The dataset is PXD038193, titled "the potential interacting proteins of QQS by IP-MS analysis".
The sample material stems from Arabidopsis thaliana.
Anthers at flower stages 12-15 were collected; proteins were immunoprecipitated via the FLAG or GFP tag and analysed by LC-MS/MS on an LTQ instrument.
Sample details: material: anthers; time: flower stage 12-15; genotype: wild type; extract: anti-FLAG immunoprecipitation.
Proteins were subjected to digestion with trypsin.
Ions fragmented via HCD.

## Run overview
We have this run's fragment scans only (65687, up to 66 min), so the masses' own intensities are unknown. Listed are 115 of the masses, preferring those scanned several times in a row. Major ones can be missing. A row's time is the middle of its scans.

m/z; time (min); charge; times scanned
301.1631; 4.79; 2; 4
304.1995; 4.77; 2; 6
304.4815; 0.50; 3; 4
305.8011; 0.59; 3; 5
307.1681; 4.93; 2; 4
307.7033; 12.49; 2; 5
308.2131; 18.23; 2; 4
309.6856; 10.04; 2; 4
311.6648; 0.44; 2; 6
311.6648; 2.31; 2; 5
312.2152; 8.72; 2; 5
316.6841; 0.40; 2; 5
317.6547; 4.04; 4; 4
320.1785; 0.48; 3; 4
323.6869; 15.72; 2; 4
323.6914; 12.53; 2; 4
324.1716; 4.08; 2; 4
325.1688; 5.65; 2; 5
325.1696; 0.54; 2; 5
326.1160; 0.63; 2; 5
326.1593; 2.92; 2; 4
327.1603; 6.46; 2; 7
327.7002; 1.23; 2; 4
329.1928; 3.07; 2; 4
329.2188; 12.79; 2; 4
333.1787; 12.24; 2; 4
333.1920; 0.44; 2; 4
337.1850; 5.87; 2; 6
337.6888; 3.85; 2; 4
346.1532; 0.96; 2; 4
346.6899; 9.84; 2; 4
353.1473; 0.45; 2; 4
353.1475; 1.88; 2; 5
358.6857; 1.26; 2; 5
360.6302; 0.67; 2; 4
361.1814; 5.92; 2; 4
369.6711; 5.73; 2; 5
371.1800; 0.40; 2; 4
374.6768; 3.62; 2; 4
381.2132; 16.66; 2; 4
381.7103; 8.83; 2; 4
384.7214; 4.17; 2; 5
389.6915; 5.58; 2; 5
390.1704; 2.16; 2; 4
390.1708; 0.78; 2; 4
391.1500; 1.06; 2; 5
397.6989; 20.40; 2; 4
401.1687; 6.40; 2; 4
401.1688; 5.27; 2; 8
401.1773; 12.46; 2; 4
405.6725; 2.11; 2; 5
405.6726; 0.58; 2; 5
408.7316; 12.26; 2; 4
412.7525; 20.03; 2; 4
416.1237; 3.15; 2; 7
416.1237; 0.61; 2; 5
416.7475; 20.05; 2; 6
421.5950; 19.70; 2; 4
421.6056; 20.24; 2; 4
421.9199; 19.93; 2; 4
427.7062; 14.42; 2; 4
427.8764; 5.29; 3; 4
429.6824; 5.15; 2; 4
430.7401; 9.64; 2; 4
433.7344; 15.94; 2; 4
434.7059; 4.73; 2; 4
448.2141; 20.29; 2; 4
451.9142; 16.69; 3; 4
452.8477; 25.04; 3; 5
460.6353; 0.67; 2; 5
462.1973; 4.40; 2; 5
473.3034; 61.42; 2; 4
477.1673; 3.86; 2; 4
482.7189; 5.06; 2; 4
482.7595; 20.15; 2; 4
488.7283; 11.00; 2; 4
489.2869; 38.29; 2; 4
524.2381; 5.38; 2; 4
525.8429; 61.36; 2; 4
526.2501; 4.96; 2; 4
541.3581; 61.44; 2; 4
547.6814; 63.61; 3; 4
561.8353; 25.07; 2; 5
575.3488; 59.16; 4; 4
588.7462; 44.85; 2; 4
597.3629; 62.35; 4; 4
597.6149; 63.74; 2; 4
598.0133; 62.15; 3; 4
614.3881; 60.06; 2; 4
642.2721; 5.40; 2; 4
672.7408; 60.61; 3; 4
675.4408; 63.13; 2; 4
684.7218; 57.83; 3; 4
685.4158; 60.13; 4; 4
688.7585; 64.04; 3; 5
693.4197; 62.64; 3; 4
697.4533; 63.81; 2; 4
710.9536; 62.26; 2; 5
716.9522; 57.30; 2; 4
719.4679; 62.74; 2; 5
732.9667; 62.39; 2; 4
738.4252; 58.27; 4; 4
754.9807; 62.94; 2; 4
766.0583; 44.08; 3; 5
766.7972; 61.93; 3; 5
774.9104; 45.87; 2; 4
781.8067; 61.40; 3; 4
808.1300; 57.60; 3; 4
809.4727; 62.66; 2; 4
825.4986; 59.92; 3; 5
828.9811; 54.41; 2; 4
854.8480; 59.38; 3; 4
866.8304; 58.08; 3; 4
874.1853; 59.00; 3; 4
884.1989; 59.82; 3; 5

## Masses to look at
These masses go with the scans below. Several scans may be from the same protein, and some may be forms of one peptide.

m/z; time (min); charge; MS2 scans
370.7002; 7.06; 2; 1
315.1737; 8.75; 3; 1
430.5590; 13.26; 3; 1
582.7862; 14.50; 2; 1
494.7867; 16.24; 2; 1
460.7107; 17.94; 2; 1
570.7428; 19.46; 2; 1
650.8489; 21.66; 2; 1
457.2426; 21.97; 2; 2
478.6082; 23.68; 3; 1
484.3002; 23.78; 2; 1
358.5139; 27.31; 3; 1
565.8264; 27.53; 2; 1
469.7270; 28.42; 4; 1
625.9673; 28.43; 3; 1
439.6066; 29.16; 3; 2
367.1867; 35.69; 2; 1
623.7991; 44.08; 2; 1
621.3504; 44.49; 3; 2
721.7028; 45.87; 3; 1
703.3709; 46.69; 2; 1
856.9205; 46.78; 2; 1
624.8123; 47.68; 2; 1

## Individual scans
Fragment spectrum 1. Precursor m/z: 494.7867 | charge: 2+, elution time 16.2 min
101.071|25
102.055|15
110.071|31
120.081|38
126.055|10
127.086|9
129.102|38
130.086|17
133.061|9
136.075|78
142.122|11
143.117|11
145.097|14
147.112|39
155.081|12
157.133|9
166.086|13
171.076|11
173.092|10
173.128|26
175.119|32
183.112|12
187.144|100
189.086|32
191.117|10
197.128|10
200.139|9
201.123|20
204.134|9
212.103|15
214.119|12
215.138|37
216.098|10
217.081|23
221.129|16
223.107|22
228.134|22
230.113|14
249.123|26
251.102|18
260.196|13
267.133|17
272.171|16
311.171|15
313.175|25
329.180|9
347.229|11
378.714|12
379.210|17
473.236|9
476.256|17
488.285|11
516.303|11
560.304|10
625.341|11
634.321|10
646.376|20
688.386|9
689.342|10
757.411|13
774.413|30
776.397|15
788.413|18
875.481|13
Matched peaks:
147.112  y1
260.196  y2
347.229  y3
646.376  y6
875.481  y8
215.138  b2
129.102  y1-H2O
130.086  y1-NH3
757.411  y7-NH3
378.714  y7-H2O(2+)
379.210  y7-NH3(2+)
197.128  b2-H2O
187.144  a2
101.071  Q immonium
102.055  E immonium
Suggested sequence: LTQAVESLK
Certainty: near certain

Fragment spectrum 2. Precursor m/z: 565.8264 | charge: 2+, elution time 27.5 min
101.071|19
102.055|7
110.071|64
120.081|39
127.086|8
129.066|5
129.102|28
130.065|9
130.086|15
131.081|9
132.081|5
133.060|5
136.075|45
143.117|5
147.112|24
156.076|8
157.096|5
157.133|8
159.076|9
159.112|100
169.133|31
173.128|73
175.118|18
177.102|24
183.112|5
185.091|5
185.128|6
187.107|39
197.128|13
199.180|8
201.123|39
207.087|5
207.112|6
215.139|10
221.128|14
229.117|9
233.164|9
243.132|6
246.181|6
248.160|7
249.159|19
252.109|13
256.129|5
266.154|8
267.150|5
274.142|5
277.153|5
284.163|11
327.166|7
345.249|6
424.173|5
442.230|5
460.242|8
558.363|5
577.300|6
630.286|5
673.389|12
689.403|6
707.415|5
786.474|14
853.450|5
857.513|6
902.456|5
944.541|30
Matched peaks:
147.112  y1
246.181  y2
345.249  y3
558.363  y5
673.389  y6
786.474  y7
857.513  y8
944.541  y9
187.107  b2
274.142  b3
129.102  y1-H2O
130.086  y1-NH3
256.129  b3-H2O
327.166  b4-H2O
159.112  a2
442.230  int. LDNV
Suggested sequence: SVSALDNVVVK
Certainty: near certain

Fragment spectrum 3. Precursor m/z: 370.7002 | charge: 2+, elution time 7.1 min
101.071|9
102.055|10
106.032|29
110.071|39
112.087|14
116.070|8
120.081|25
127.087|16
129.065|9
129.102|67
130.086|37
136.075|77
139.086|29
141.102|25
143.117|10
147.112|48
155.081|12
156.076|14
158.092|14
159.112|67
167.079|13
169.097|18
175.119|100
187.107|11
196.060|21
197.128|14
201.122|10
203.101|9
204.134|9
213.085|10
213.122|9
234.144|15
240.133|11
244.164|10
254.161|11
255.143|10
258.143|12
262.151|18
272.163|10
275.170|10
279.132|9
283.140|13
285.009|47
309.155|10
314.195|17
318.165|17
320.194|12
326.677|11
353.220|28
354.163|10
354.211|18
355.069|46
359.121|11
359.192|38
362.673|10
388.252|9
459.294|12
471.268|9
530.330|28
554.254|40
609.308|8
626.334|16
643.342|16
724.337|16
Matched peaks:
147.112  y1
359.192  y3
643.342  y6
169.097  b2
283.140  b3
129.102  y1-H2O
130.086  y1-NH3
141.102  a2
255.143  a3
Suggested sequence: PANVPDK
Certainty: very likely

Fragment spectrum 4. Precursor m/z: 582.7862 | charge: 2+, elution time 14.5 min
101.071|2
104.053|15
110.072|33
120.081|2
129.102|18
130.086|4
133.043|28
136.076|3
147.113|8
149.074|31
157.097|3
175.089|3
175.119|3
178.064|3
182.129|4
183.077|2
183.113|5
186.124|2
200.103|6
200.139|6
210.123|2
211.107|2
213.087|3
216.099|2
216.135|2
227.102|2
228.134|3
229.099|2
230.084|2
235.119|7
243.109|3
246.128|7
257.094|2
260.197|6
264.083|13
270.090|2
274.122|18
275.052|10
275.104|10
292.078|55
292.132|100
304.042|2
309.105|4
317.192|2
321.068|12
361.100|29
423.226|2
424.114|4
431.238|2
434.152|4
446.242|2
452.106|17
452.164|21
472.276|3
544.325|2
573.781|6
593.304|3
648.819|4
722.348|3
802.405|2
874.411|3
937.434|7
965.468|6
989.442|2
Matched peaks:
175.119  y1
317.192  y3
446.242  y4
593.304  y5
722.348  y6
937.434  y8
228.134  b2
210.123  b2-H2O
211.107  b2-NH3
101.071  a1
200.139  a2
573.781  parent-H2O(2+)
120.081  F immonium
Suggested sequence: QVSQEFEAAR
Certainty: very likely

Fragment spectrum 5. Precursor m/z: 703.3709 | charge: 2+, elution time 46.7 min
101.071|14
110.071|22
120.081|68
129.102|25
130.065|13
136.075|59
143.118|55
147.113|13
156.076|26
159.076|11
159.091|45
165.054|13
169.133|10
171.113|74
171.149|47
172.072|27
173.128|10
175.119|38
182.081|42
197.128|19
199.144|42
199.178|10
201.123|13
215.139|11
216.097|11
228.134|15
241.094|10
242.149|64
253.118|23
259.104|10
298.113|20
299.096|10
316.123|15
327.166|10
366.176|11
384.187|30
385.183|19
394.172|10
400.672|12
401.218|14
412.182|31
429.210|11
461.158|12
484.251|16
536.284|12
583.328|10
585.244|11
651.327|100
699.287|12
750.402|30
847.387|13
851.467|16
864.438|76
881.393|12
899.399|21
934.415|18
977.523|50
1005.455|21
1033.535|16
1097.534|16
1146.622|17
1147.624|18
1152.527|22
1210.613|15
Matched peaks:
175.119  y1
651.327  y5
750.402  y6
864.438  y7
977.523  y8
1147.624  y10
172.072  b2
259.104  b3
316.123  b4
429.210  b5
241.094  b3-H2O
298.113  b4-H2O
299.096  b4-NH3
412.182  b5-NH3
120.081  F immonium
Suggested sequence: NGSGLINVPMTFR
Certainty: near certain

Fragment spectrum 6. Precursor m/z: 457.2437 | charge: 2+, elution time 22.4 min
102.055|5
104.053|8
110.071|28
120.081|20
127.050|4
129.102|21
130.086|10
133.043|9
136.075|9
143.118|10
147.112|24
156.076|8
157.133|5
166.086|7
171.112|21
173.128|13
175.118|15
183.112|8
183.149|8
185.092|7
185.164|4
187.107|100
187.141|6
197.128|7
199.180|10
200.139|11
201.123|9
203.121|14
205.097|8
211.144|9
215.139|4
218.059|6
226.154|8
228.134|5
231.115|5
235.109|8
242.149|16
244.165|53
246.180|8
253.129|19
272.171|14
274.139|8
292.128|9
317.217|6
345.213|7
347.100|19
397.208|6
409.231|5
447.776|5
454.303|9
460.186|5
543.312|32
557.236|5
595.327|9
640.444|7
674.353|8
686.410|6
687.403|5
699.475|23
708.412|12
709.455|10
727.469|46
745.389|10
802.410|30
Matched peaks:
147.112  y1
244.165  y2
454.303  y4
218.059  b2
347.100  b3
460.186  b4
557.236  b5
129.102  y1-H2O
130.086  y1-NH3
226.154  y2-H2O
133.043  a1
102.055  E immonium
Suggested sequence: C[Carbamidomethyl]GEIPIPK
Certainty: near certain

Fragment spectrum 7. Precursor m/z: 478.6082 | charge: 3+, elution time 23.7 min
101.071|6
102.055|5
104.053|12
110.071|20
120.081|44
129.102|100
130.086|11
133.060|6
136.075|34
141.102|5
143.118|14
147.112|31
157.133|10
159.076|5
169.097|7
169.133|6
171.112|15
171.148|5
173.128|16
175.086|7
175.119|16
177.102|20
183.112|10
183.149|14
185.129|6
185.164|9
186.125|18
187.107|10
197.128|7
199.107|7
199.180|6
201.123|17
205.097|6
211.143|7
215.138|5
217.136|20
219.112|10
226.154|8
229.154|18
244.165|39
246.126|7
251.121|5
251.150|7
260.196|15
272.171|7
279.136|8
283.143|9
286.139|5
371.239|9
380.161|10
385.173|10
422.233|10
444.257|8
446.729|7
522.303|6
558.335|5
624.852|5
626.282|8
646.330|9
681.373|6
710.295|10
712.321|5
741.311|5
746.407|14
Matched peaks:
147.112  y1
244.165  y2
624.852  y12(2+)
186.125  b2
129.102  y1-H2O
130.086  y1-NH3
226.154  y2-H2O
169.097  b2-NH3
110.071  H immonium
Suggested sequence: GKPTADVSAIHIPK
Certainty: toss-up

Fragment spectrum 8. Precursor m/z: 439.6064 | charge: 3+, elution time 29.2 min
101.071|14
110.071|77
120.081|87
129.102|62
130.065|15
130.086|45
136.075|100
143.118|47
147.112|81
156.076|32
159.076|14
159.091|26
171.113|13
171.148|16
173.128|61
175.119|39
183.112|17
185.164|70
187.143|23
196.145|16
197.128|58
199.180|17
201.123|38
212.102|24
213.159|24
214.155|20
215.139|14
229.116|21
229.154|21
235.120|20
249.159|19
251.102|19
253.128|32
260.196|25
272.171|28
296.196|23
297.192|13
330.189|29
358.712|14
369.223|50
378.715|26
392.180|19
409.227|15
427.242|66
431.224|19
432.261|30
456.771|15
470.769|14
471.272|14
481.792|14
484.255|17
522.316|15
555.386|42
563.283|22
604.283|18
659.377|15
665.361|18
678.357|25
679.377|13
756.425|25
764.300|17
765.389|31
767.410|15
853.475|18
Matched peaks:
147.112  y1
260.196  y2
555.386  y5
432.261  y8(2+)
481.792  y9(2+)
129.102  y1-H2O
130.086  y1-NH3
470.769  b9-H2O(2+)
101.071  a1
214.155  a2
110.071  H immonium
471.272  b9-H2O(2+) M+1
Suggested sequence: QLLVNGHPVVIK
Certainty: very likely
Another precursor seems to contribute: IDYAPGGLNPPHLHPR (4+), giving y1 175.119, b2 229.116, y2 272.171, b3 392.180, y3 409.227, y4 522.316, y5 659.377, y6 756.425, y7 853.475

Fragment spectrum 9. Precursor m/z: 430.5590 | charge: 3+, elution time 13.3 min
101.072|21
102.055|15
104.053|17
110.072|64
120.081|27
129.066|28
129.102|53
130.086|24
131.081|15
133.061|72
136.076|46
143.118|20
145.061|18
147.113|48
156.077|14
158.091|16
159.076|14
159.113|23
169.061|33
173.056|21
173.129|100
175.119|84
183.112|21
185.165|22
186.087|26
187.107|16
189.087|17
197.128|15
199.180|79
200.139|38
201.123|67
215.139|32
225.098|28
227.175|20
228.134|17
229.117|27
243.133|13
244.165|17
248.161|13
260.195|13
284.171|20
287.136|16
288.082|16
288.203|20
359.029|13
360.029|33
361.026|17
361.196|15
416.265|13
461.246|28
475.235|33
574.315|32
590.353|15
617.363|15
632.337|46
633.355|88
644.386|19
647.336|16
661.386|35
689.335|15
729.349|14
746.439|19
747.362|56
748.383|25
Matched peaks:
147.113  y1
284.171  y2
186.087  b2
129.102  y1-H2O
130.086  y1-NH3
169.061  b2-NH3
158.091  a2
101.072  Q immonium
102.055  E immonium
110.072  H immonium
Suggested sequence: GQNIEVHLDHK
Certainty: long shot

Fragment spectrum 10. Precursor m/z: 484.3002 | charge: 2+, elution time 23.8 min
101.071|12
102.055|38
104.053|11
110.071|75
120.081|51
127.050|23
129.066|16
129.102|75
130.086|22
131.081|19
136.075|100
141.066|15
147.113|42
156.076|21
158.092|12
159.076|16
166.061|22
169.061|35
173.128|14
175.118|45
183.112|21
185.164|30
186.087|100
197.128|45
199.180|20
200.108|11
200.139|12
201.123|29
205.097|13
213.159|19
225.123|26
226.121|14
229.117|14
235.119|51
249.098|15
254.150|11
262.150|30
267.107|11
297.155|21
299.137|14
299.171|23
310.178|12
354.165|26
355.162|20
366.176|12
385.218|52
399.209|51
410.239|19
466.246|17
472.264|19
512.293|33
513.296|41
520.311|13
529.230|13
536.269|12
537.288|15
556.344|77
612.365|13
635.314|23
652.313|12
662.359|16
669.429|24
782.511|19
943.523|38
Matched peaks:
147.113  y1
556.344  y5
669.429  y6
782.511  y7
186.087  b2
299.171  b3
129.102  y1-H2O
130.086  y1-NH3
169.061  b2-NH3
158.092  a2
297.155  int. PQA
410.239  int. IPQA
101.071  Q immonium
Suggested sequence: GQIIPQAIK
Certainty: near certain

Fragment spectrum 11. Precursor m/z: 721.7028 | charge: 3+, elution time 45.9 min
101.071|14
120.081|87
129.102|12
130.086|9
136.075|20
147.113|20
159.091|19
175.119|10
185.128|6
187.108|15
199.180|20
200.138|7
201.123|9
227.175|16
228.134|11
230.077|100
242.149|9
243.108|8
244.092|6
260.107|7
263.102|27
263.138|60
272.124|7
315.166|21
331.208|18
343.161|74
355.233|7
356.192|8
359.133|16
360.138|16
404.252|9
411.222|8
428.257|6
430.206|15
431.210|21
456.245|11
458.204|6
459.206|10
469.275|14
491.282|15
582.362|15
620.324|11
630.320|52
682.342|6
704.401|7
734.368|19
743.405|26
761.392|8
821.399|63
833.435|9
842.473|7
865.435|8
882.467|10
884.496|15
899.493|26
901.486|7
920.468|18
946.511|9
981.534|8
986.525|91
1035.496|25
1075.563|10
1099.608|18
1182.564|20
Matched peaks:
147.113  y1
404.252  y4
491.282  y5
620.324  y6
734.368  y7
821.399  y8
920.468  y9
1035.496  y10
1182.564  y11
227.175  b2
355.233  b3
469.275  b4
582.362  b5
882.467  b8
981.534  b9
129.102  y1-H2O
130.086  y1-NH3
865.435  b8-NH3
199.180  a2
272.124  int. DGV
356.192  int. LQN
101.071  Q immonium
120.081  F immonium
Suggested sequence: ILQNIQDGVFDVSNESSGIK
Certainty: near certain

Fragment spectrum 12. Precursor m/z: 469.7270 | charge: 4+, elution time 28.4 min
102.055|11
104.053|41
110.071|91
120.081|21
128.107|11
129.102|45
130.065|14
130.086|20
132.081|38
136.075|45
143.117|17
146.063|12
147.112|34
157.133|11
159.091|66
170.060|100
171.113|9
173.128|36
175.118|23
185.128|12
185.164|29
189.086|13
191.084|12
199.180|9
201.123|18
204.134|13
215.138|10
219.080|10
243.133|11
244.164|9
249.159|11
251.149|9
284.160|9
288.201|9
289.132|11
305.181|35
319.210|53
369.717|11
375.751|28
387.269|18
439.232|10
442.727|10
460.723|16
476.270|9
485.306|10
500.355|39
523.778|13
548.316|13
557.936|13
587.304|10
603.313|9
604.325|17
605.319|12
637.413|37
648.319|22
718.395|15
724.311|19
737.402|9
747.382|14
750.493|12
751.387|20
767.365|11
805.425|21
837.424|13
Matched peaks:
147.112  y1
204.134  y2
305.181  y3
648.319  y6
747.382  y7
442.727  y8(2+)
129.102  y1-H2O
130.086  y1-NH3
603.313  y11-H2O(2+)
102.055  E immonium
110.071  H immonium
159.091  W immonium
Suggested sequence: WEEAHEPLHVDIDTGK
Certainty: very likely

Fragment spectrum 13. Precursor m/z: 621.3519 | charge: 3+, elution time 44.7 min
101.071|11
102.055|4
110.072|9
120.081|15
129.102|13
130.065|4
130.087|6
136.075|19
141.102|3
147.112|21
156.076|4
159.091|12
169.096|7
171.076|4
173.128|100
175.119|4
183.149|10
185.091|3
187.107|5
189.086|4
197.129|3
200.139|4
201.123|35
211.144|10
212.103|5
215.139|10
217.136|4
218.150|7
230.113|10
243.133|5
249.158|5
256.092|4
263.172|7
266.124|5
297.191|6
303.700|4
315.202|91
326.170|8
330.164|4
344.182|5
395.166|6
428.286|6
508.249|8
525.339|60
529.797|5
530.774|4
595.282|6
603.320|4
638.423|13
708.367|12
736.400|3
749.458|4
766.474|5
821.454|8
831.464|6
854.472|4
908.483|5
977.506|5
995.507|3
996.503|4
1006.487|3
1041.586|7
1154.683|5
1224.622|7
Matched peaks:
147.112  y1
218.150  y2
315.202  y3
428.286  y4
525.339  y5
263.172  y5(2+)
638.423  y6
766.474  y7
1041.586  y10
1154.683  y11
831.464  y16(2+)
201.123  b2
330.164  b3
595.282  b6
708.367  b7
821.454  b8
908.483  b9
995.507  b10
1224.622  b12
129.102  y1-H2O
130.087  y1-NH3
200.139  y2-H2O
297.191  y3-H2O
749.458  y7-NH3
977.506  b10-H2O
173.128  a2
141.102  int. PA-CO
169.096  int. PA
171.076  int. ST-H2O
183.149  int. IP-CO
189.086  int. ST
211.144  int. IP
212.103  int. TQ-H2O
215.139  int. LE-CO
230.113  int. TQ
243.133  int. LE
266.124  int. AGH
395.166  int. EAGH
101.071  Q immonium
102.055  E immonium
110.072  H immonium
Suggested sequence: SLEAGHLLSSTQIPLPAK
Certainty: near certain

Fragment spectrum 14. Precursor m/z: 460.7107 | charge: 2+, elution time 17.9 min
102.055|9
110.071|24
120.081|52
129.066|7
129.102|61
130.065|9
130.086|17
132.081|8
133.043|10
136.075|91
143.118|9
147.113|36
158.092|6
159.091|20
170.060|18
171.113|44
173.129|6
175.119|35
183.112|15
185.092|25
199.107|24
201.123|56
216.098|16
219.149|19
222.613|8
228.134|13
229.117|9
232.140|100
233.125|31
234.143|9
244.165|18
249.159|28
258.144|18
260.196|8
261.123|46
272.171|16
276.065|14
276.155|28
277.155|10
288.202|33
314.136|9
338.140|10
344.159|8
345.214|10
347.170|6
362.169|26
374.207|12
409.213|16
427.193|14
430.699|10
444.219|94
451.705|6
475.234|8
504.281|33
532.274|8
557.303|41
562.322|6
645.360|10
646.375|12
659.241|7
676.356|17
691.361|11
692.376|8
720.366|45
Matched peaks:
175.119  y1
288.202  y2
532.274  y4
645.360  y5
276.065  b2
158.092  y1-NH3
133.043  a1
451.705  parent-H2O(2+)
102.055  E immonium
Suggested sequence: C[Carbamidomethyl]DLEDIR
Certainty: likely
Close rivals: PSNQM[Oxidation]AEK, long shot

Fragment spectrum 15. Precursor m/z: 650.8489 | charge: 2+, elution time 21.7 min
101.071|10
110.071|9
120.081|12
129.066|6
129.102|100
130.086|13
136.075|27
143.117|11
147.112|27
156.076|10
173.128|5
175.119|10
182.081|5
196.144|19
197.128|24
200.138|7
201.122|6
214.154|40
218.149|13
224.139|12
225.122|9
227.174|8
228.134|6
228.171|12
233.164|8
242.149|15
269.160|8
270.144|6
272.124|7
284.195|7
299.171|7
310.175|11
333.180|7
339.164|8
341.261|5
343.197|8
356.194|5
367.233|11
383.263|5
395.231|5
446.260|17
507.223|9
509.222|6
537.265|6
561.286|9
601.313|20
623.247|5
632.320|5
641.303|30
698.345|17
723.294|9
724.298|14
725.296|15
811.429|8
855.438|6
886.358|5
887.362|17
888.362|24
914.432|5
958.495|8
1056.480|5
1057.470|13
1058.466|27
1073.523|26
Matched peaks:
147.112  y1
333.180  y3
446.260  y4
561.286  y5
698.345  y6
811.429  y7
958.495  y8
1073.523  y9
537.265  y9(2+)
601.313  y10(2+)
228.171  b2
343.197  b3
855.438  b7
129.102  y1-H2O
130.086  y1-NH3
110.071  H immonium
120.081  F immonium
Suggested sequence: VKDFIHDIGEK
Certainty: near certain
Another precursor seems to contribute: QLGLYTDC[Carbamidomethyl]EAK (2+), giving y2 218.149, b2 242.149, b3 299.171, y4 507.223, y6 723.294, y7 886.358

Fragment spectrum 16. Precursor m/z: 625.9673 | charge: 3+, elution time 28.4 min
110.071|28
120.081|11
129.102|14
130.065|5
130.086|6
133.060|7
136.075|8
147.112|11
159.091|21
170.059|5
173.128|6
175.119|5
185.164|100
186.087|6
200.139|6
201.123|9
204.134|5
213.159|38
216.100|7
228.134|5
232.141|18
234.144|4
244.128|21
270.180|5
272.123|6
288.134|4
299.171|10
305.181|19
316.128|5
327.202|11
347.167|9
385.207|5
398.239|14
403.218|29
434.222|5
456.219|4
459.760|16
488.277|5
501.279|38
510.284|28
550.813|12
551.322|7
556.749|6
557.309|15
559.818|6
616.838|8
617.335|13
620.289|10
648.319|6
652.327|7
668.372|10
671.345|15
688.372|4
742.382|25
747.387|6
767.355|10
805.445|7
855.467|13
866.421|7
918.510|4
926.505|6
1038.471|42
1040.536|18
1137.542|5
The same neutral mass as scan 12, at another charge and at about the same time. The peaks in common include scan 12's y1, y2, y3, y6 and y7.
Matched peaks:
147.112  y1
204.134  y2
305.181  y3
648.319  y6
747.387  y7
316.128  b2
129.102  y1-H2O
130.086  y1-NH3
288.134  a2
620.289  parent-NH3(3+)
110.071  H immonium
159.091  W immonium
Suggested sequence: WEEAHEPLHVDIDTGK
Certainty: very likely
Another precursor seems to contribute: LVGDVDFAEASK (2+), giving b2 213.159, y2 234.144, b3 270.180, b4 385.207, y4 434.222, y6 652.327, y7 767.355, y8 866.421, y10 1038.471, y11 1137.542

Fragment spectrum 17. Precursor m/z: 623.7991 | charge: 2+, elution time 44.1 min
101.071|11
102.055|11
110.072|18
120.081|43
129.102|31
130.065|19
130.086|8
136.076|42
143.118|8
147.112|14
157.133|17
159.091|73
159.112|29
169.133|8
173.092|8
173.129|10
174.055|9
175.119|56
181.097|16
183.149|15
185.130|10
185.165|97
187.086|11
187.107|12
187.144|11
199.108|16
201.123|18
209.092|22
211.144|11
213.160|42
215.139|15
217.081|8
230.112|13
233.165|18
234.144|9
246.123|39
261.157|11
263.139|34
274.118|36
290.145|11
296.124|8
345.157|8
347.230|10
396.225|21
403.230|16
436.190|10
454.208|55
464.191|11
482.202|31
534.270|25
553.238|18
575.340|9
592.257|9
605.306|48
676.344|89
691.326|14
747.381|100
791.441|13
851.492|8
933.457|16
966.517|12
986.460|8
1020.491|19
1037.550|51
Matched peaks:
175.119  y1
290.145  y2
403.230  y3
534.270  y4
605.306  y5
676.344  y6
747.381  y7
933.457  y8
1020.491  y9
209.092  b2-H2O
296.124  b3-H2O
482.202  b4-H2O
553.238  b5-H2O
102.055  a1
199.108  a2
345.157  int. SWA
159.091  W immonium
Suggested sequence: EPSWAAAMLDR
Certainty: near certain

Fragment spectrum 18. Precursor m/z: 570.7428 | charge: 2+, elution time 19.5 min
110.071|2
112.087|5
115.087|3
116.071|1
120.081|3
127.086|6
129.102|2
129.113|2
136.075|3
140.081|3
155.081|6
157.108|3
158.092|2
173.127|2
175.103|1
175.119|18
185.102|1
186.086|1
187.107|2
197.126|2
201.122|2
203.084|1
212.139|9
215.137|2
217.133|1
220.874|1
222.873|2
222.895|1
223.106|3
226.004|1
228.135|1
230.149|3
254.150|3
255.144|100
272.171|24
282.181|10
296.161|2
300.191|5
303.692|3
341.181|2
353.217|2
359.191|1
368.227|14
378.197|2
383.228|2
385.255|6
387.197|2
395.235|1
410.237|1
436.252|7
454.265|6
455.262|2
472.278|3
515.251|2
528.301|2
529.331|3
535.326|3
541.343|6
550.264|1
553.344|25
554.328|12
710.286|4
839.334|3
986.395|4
Matched peaks:
175.119  y1
387.197  y3
550.264  y4
710.286  y5
839.334  y6
986.395  y7
155.081  b2
157.108  y1-H2O
158.092  y1-NH3
127.086  a2
112.087  R-NH3 immonium
120.081  F immonium
129.113  R immonium
136.075  Y immonium
Suggested sequence: GPFEC[Carbamidomethyl]YPDR
Certainty: very likely

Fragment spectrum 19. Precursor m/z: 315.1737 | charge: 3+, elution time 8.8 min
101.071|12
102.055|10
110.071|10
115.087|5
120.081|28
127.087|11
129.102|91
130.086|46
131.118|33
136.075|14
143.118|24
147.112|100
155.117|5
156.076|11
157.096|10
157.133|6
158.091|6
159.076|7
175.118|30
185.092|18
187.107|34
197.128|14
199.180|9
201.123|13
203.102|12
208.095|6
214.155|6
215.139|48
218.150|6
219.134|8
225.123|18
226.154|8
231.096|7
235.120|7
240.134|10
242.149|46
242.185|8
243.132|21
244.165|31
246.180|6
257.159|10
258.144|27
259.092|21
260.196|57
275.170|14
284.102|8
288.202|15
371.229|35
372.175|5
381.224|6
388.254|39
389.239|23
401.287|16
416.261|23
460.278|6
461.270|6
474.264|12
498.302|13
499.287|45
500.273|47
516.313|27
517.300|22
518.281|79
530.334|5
Matched peaks:
147.112  y1
275.170  y2
388.254  y3
517.300  y4
201.123  b2
129.102  y1-H2O
130.086  y1-NH3
257.159  y2-H2O
258.144  y2-NH3
371.229  y3-NH3
499.287  y4-H2O
500.273  y4-NH3
372.175  int. EEL
101.071  Q immonium
102.055  E immonium
Suggested sequence: ISPEELQK
Certainty: very likely

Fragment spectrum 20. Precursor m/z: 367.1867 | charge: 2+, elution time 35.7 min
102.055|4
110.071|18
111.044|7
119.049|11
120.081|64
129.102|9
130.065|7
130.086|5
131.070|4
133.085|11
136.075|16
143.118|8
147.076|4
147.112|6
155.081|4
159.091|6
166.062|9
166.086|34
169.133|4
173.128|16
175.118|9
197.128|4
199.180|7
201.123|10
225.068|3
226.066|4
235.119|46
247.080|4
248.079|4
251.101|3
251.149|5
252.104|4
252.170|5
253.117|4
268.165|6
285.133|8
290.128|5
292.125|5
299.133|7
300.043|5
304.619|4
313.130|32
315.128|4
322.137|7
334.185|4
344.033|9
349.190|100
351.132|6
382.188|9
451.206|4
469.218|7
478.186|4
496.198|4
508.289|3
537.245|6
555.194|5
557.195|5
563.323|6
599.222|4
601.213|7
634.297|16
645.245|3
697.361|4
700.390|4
Matched peaks: none
Suggested sequence: no confident match

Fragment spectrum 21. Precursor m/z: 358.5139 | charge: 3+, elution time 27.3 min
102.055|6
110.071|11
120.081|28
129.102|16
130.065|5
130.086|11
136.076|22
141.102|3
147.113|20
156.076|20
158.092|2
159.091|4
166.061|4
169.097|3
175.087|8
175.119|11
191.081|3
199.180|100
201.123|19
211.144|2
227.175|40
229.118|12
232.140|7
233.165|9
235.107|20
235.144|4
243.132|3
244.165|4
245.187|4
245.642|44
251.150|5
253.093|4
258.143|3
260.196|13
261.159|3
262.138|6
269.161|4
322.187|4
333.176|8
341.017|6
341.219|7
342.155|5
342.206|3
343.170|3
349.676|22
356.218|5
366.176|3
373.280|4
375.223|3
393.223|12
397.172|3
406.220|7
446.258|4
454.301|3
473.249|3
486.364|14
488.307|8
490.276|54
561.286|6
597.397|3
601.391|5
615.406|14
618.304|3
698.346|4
Relative to scan 15, this peptide measures about 227.16 Da lighter. Recurring here: that scan's y1, y3, y4, y5 and y6.
Matched peaks:
147.113  y1
333.176  y3
446.258  y4
561.286  y5
698.346  y6
349.676  y6(2+)
406.220  y7(2+)
129.102  y1-H2O
130.086  y1-NH3
258.143  y2-H2O
235.107  a2
366.176  int. IHD
102.055  E immonium
110.071  H immonium
120.081  F immonium
Suggested sequence: DFIHDIGEK
Certainty: near certain

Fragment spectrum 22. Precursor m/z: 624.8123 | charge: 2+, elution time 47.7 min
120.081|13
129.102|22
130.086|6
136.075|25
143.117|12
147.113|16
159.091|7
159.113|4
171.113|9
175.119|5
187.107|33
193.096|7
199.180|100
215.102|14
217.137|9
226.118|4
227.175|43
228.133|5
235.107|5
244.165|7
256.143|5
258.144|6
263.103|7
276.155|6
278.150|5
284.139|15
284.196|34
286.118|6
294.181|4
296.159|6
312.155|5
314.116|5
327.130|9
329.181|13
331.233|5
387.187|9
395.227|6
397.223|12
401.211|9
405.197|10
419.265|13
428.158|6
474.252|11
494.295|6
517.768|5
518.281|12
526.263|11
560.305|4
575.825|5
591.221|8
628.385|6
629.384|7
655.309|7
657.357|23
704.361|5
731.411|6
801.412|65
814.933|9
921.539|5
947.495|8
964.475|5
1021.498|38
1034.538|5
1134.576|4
Matched peaks:
147.113  y1
294.181  y2
947.495  y7
474.252  y7(2+)
1034.538  y8
517.768  y8(2+)
215.102  b2
129.102  y1-H2O
130.086  y1-NH3
187.107  a2
120.081  F immonium
159.091  W immonium
Suggested sequence: DVSPQEWIFK
Certainty: very likely
Another precursor seems to contribute: LLGYPWIEEK (2+), giving b2 227.175, y2 276.155, b3 284.196, y3 405.197, y4 518.281, y5 704.361, y6 801.412, y7 964.475, y8 1021.498, y9 1134.576

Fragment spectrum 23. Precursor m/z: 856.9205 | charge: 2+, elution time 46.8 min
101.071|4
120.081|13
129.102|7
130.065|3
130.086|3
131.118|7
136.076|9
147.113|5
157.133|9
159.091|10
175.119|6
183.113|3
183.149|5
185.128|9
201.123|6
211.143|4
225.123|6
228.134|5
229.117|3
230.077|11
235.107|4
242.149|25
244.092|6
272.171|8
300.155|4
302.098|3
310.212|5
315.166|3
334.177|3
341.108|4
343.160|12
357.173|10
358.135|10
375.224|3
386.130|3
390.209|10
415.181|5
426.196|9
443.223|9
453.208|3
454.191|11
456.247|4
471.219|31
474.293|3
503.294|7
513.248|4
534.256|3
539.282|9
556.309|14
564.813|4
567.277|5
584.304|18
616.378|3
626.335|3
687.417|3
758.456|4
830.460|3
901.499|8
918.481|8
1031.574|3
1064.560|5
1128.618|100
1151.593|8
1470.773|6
Matched peaks:
147.113  y1
375.224  y3
474.293  y4
830.460  y7
901.499  y8
1064.560  y9
1151.593  y10
185.128  b2
300.155  b3
415.181  b4
129.102  y1-H2O
130.086  y1-NH3
157.133  a2
101.071  Q immonium
120.081  F immonium
136.076  Y immonium
Suggested sequence: LADDFSYADIQVEVK
Certainty: near certain
Another precursor seems to contribute: IQDNIPIC[Carbamidomethyl]AAIISQR (2+), giving y1 175.119, b2 242.149, b3 357.173, y3 390.209, b4 471.219, y4 503.294, b5 584.304, y5 616.378, y6 687.417, y7 758.456, y8 918.481, y10 1128.618, y13 1470.773

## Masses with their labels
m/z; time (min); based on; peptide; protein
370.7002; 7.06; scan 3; PANVPDK; beta-galactosidase (A0A5S9XL18)
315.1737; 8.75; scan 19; ISPEELQK; -
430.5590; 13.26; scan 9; GQNIEVHLDHK (only a guess); beta-galactosidase (A0A5S9XL18), if the peptide is right
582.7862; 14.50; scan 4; QVSQEFEAAR; SMC1
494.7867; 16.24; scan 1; LTQAVESLK; SMC1
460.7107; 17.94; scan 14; C[Carbamidomethyl]DLEDIR (uncertain); RABA5B, if the peptide is right
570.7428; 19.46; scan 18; GPFEC[Carbamidomethyl]YPDR; beta-galactosidase (A0A5S9XL18)
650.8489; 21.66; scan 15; VKDFIHDIGEK; hypothetical protein (A0A7G2EKA0)
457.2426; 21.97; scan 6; C[Carbamidomethyl]GEIPIPK; hypothetical protein (A0A7G2EKA0)
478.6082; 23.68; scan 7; GKPTADVSAIHIPK (uncertain); hypothetical protein (A0A7G2EKA0), if the peptide is right
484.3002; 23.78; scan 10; GQIIPQAIK; beta-galactosidase (A0A5S9XL18)
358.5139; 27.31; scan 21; DFIHDIGEK; hypothetical protein (A0A7G2EKA0)
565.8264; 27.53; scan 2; SVSALDNVVVK; At1g06900
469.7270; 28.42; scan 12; WEEAHEPLHVDIDTGK; At4g34215
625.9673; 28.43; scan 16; WEEAHEPLHVDIDTGK; At4g34215
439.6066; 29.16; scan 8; QLLVNGHPVVIK; beta-galactosidase (A0A5S9XL18)
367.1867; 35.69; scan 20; no label; -
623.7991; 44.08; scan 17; EPSWAAAMLDR; beta-galactosidase (A0A5S9XL18)
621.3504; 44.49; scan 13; SLEAGHLLSSTQIPLPAK; beta-galactosidase (A0A5S9XL18)
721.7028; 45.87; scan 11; ILQNIQDGVFDVSNESSGIK; RABB1B
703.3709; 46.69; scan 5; NGSGLINVPMTFR; hypothetical protein (A0A7G2EKA0)
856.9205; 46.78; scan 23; LADDFSYADIQVEVK; beta-galactosidase (A0A5S9XL18)
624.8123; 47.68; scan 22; DVSPQEWIFK; At1g06900

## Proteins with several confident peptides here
- Scans 1 and 4: 2 peptides of Structural maintenance of chromosomes protein 1 (SMC1, Q6Q1P4). These scans cover residues 506-514 and 1017-1026 of its 1218 residues.
- Scans 2 and 22: 2 peptides of Nardilysin-like (At1g06900, F4HNU6). These scans cover residues 6-16 and 426-435 of its 1024 residues.
- Scans 3, 8, 10, 13, 17, 18 and 23: 7 peptides of beta-galactosidase (At3g54440, A0A5S9XL18). These scans cover residues 115-121, 285-299, 411-422, 502-512, 776-802 and 972-980 of its 1120 residues. Scan 9 may belong here too.
- Scans 5, 6, 15 and 21: 4 peptides of hypothetical protein (AT9943_LOCUS9383, A0A7G2EKA0). These scans cover residues 46-56, 183-190 and 255-267 of its 335 residues. Scan 7 may belong here too.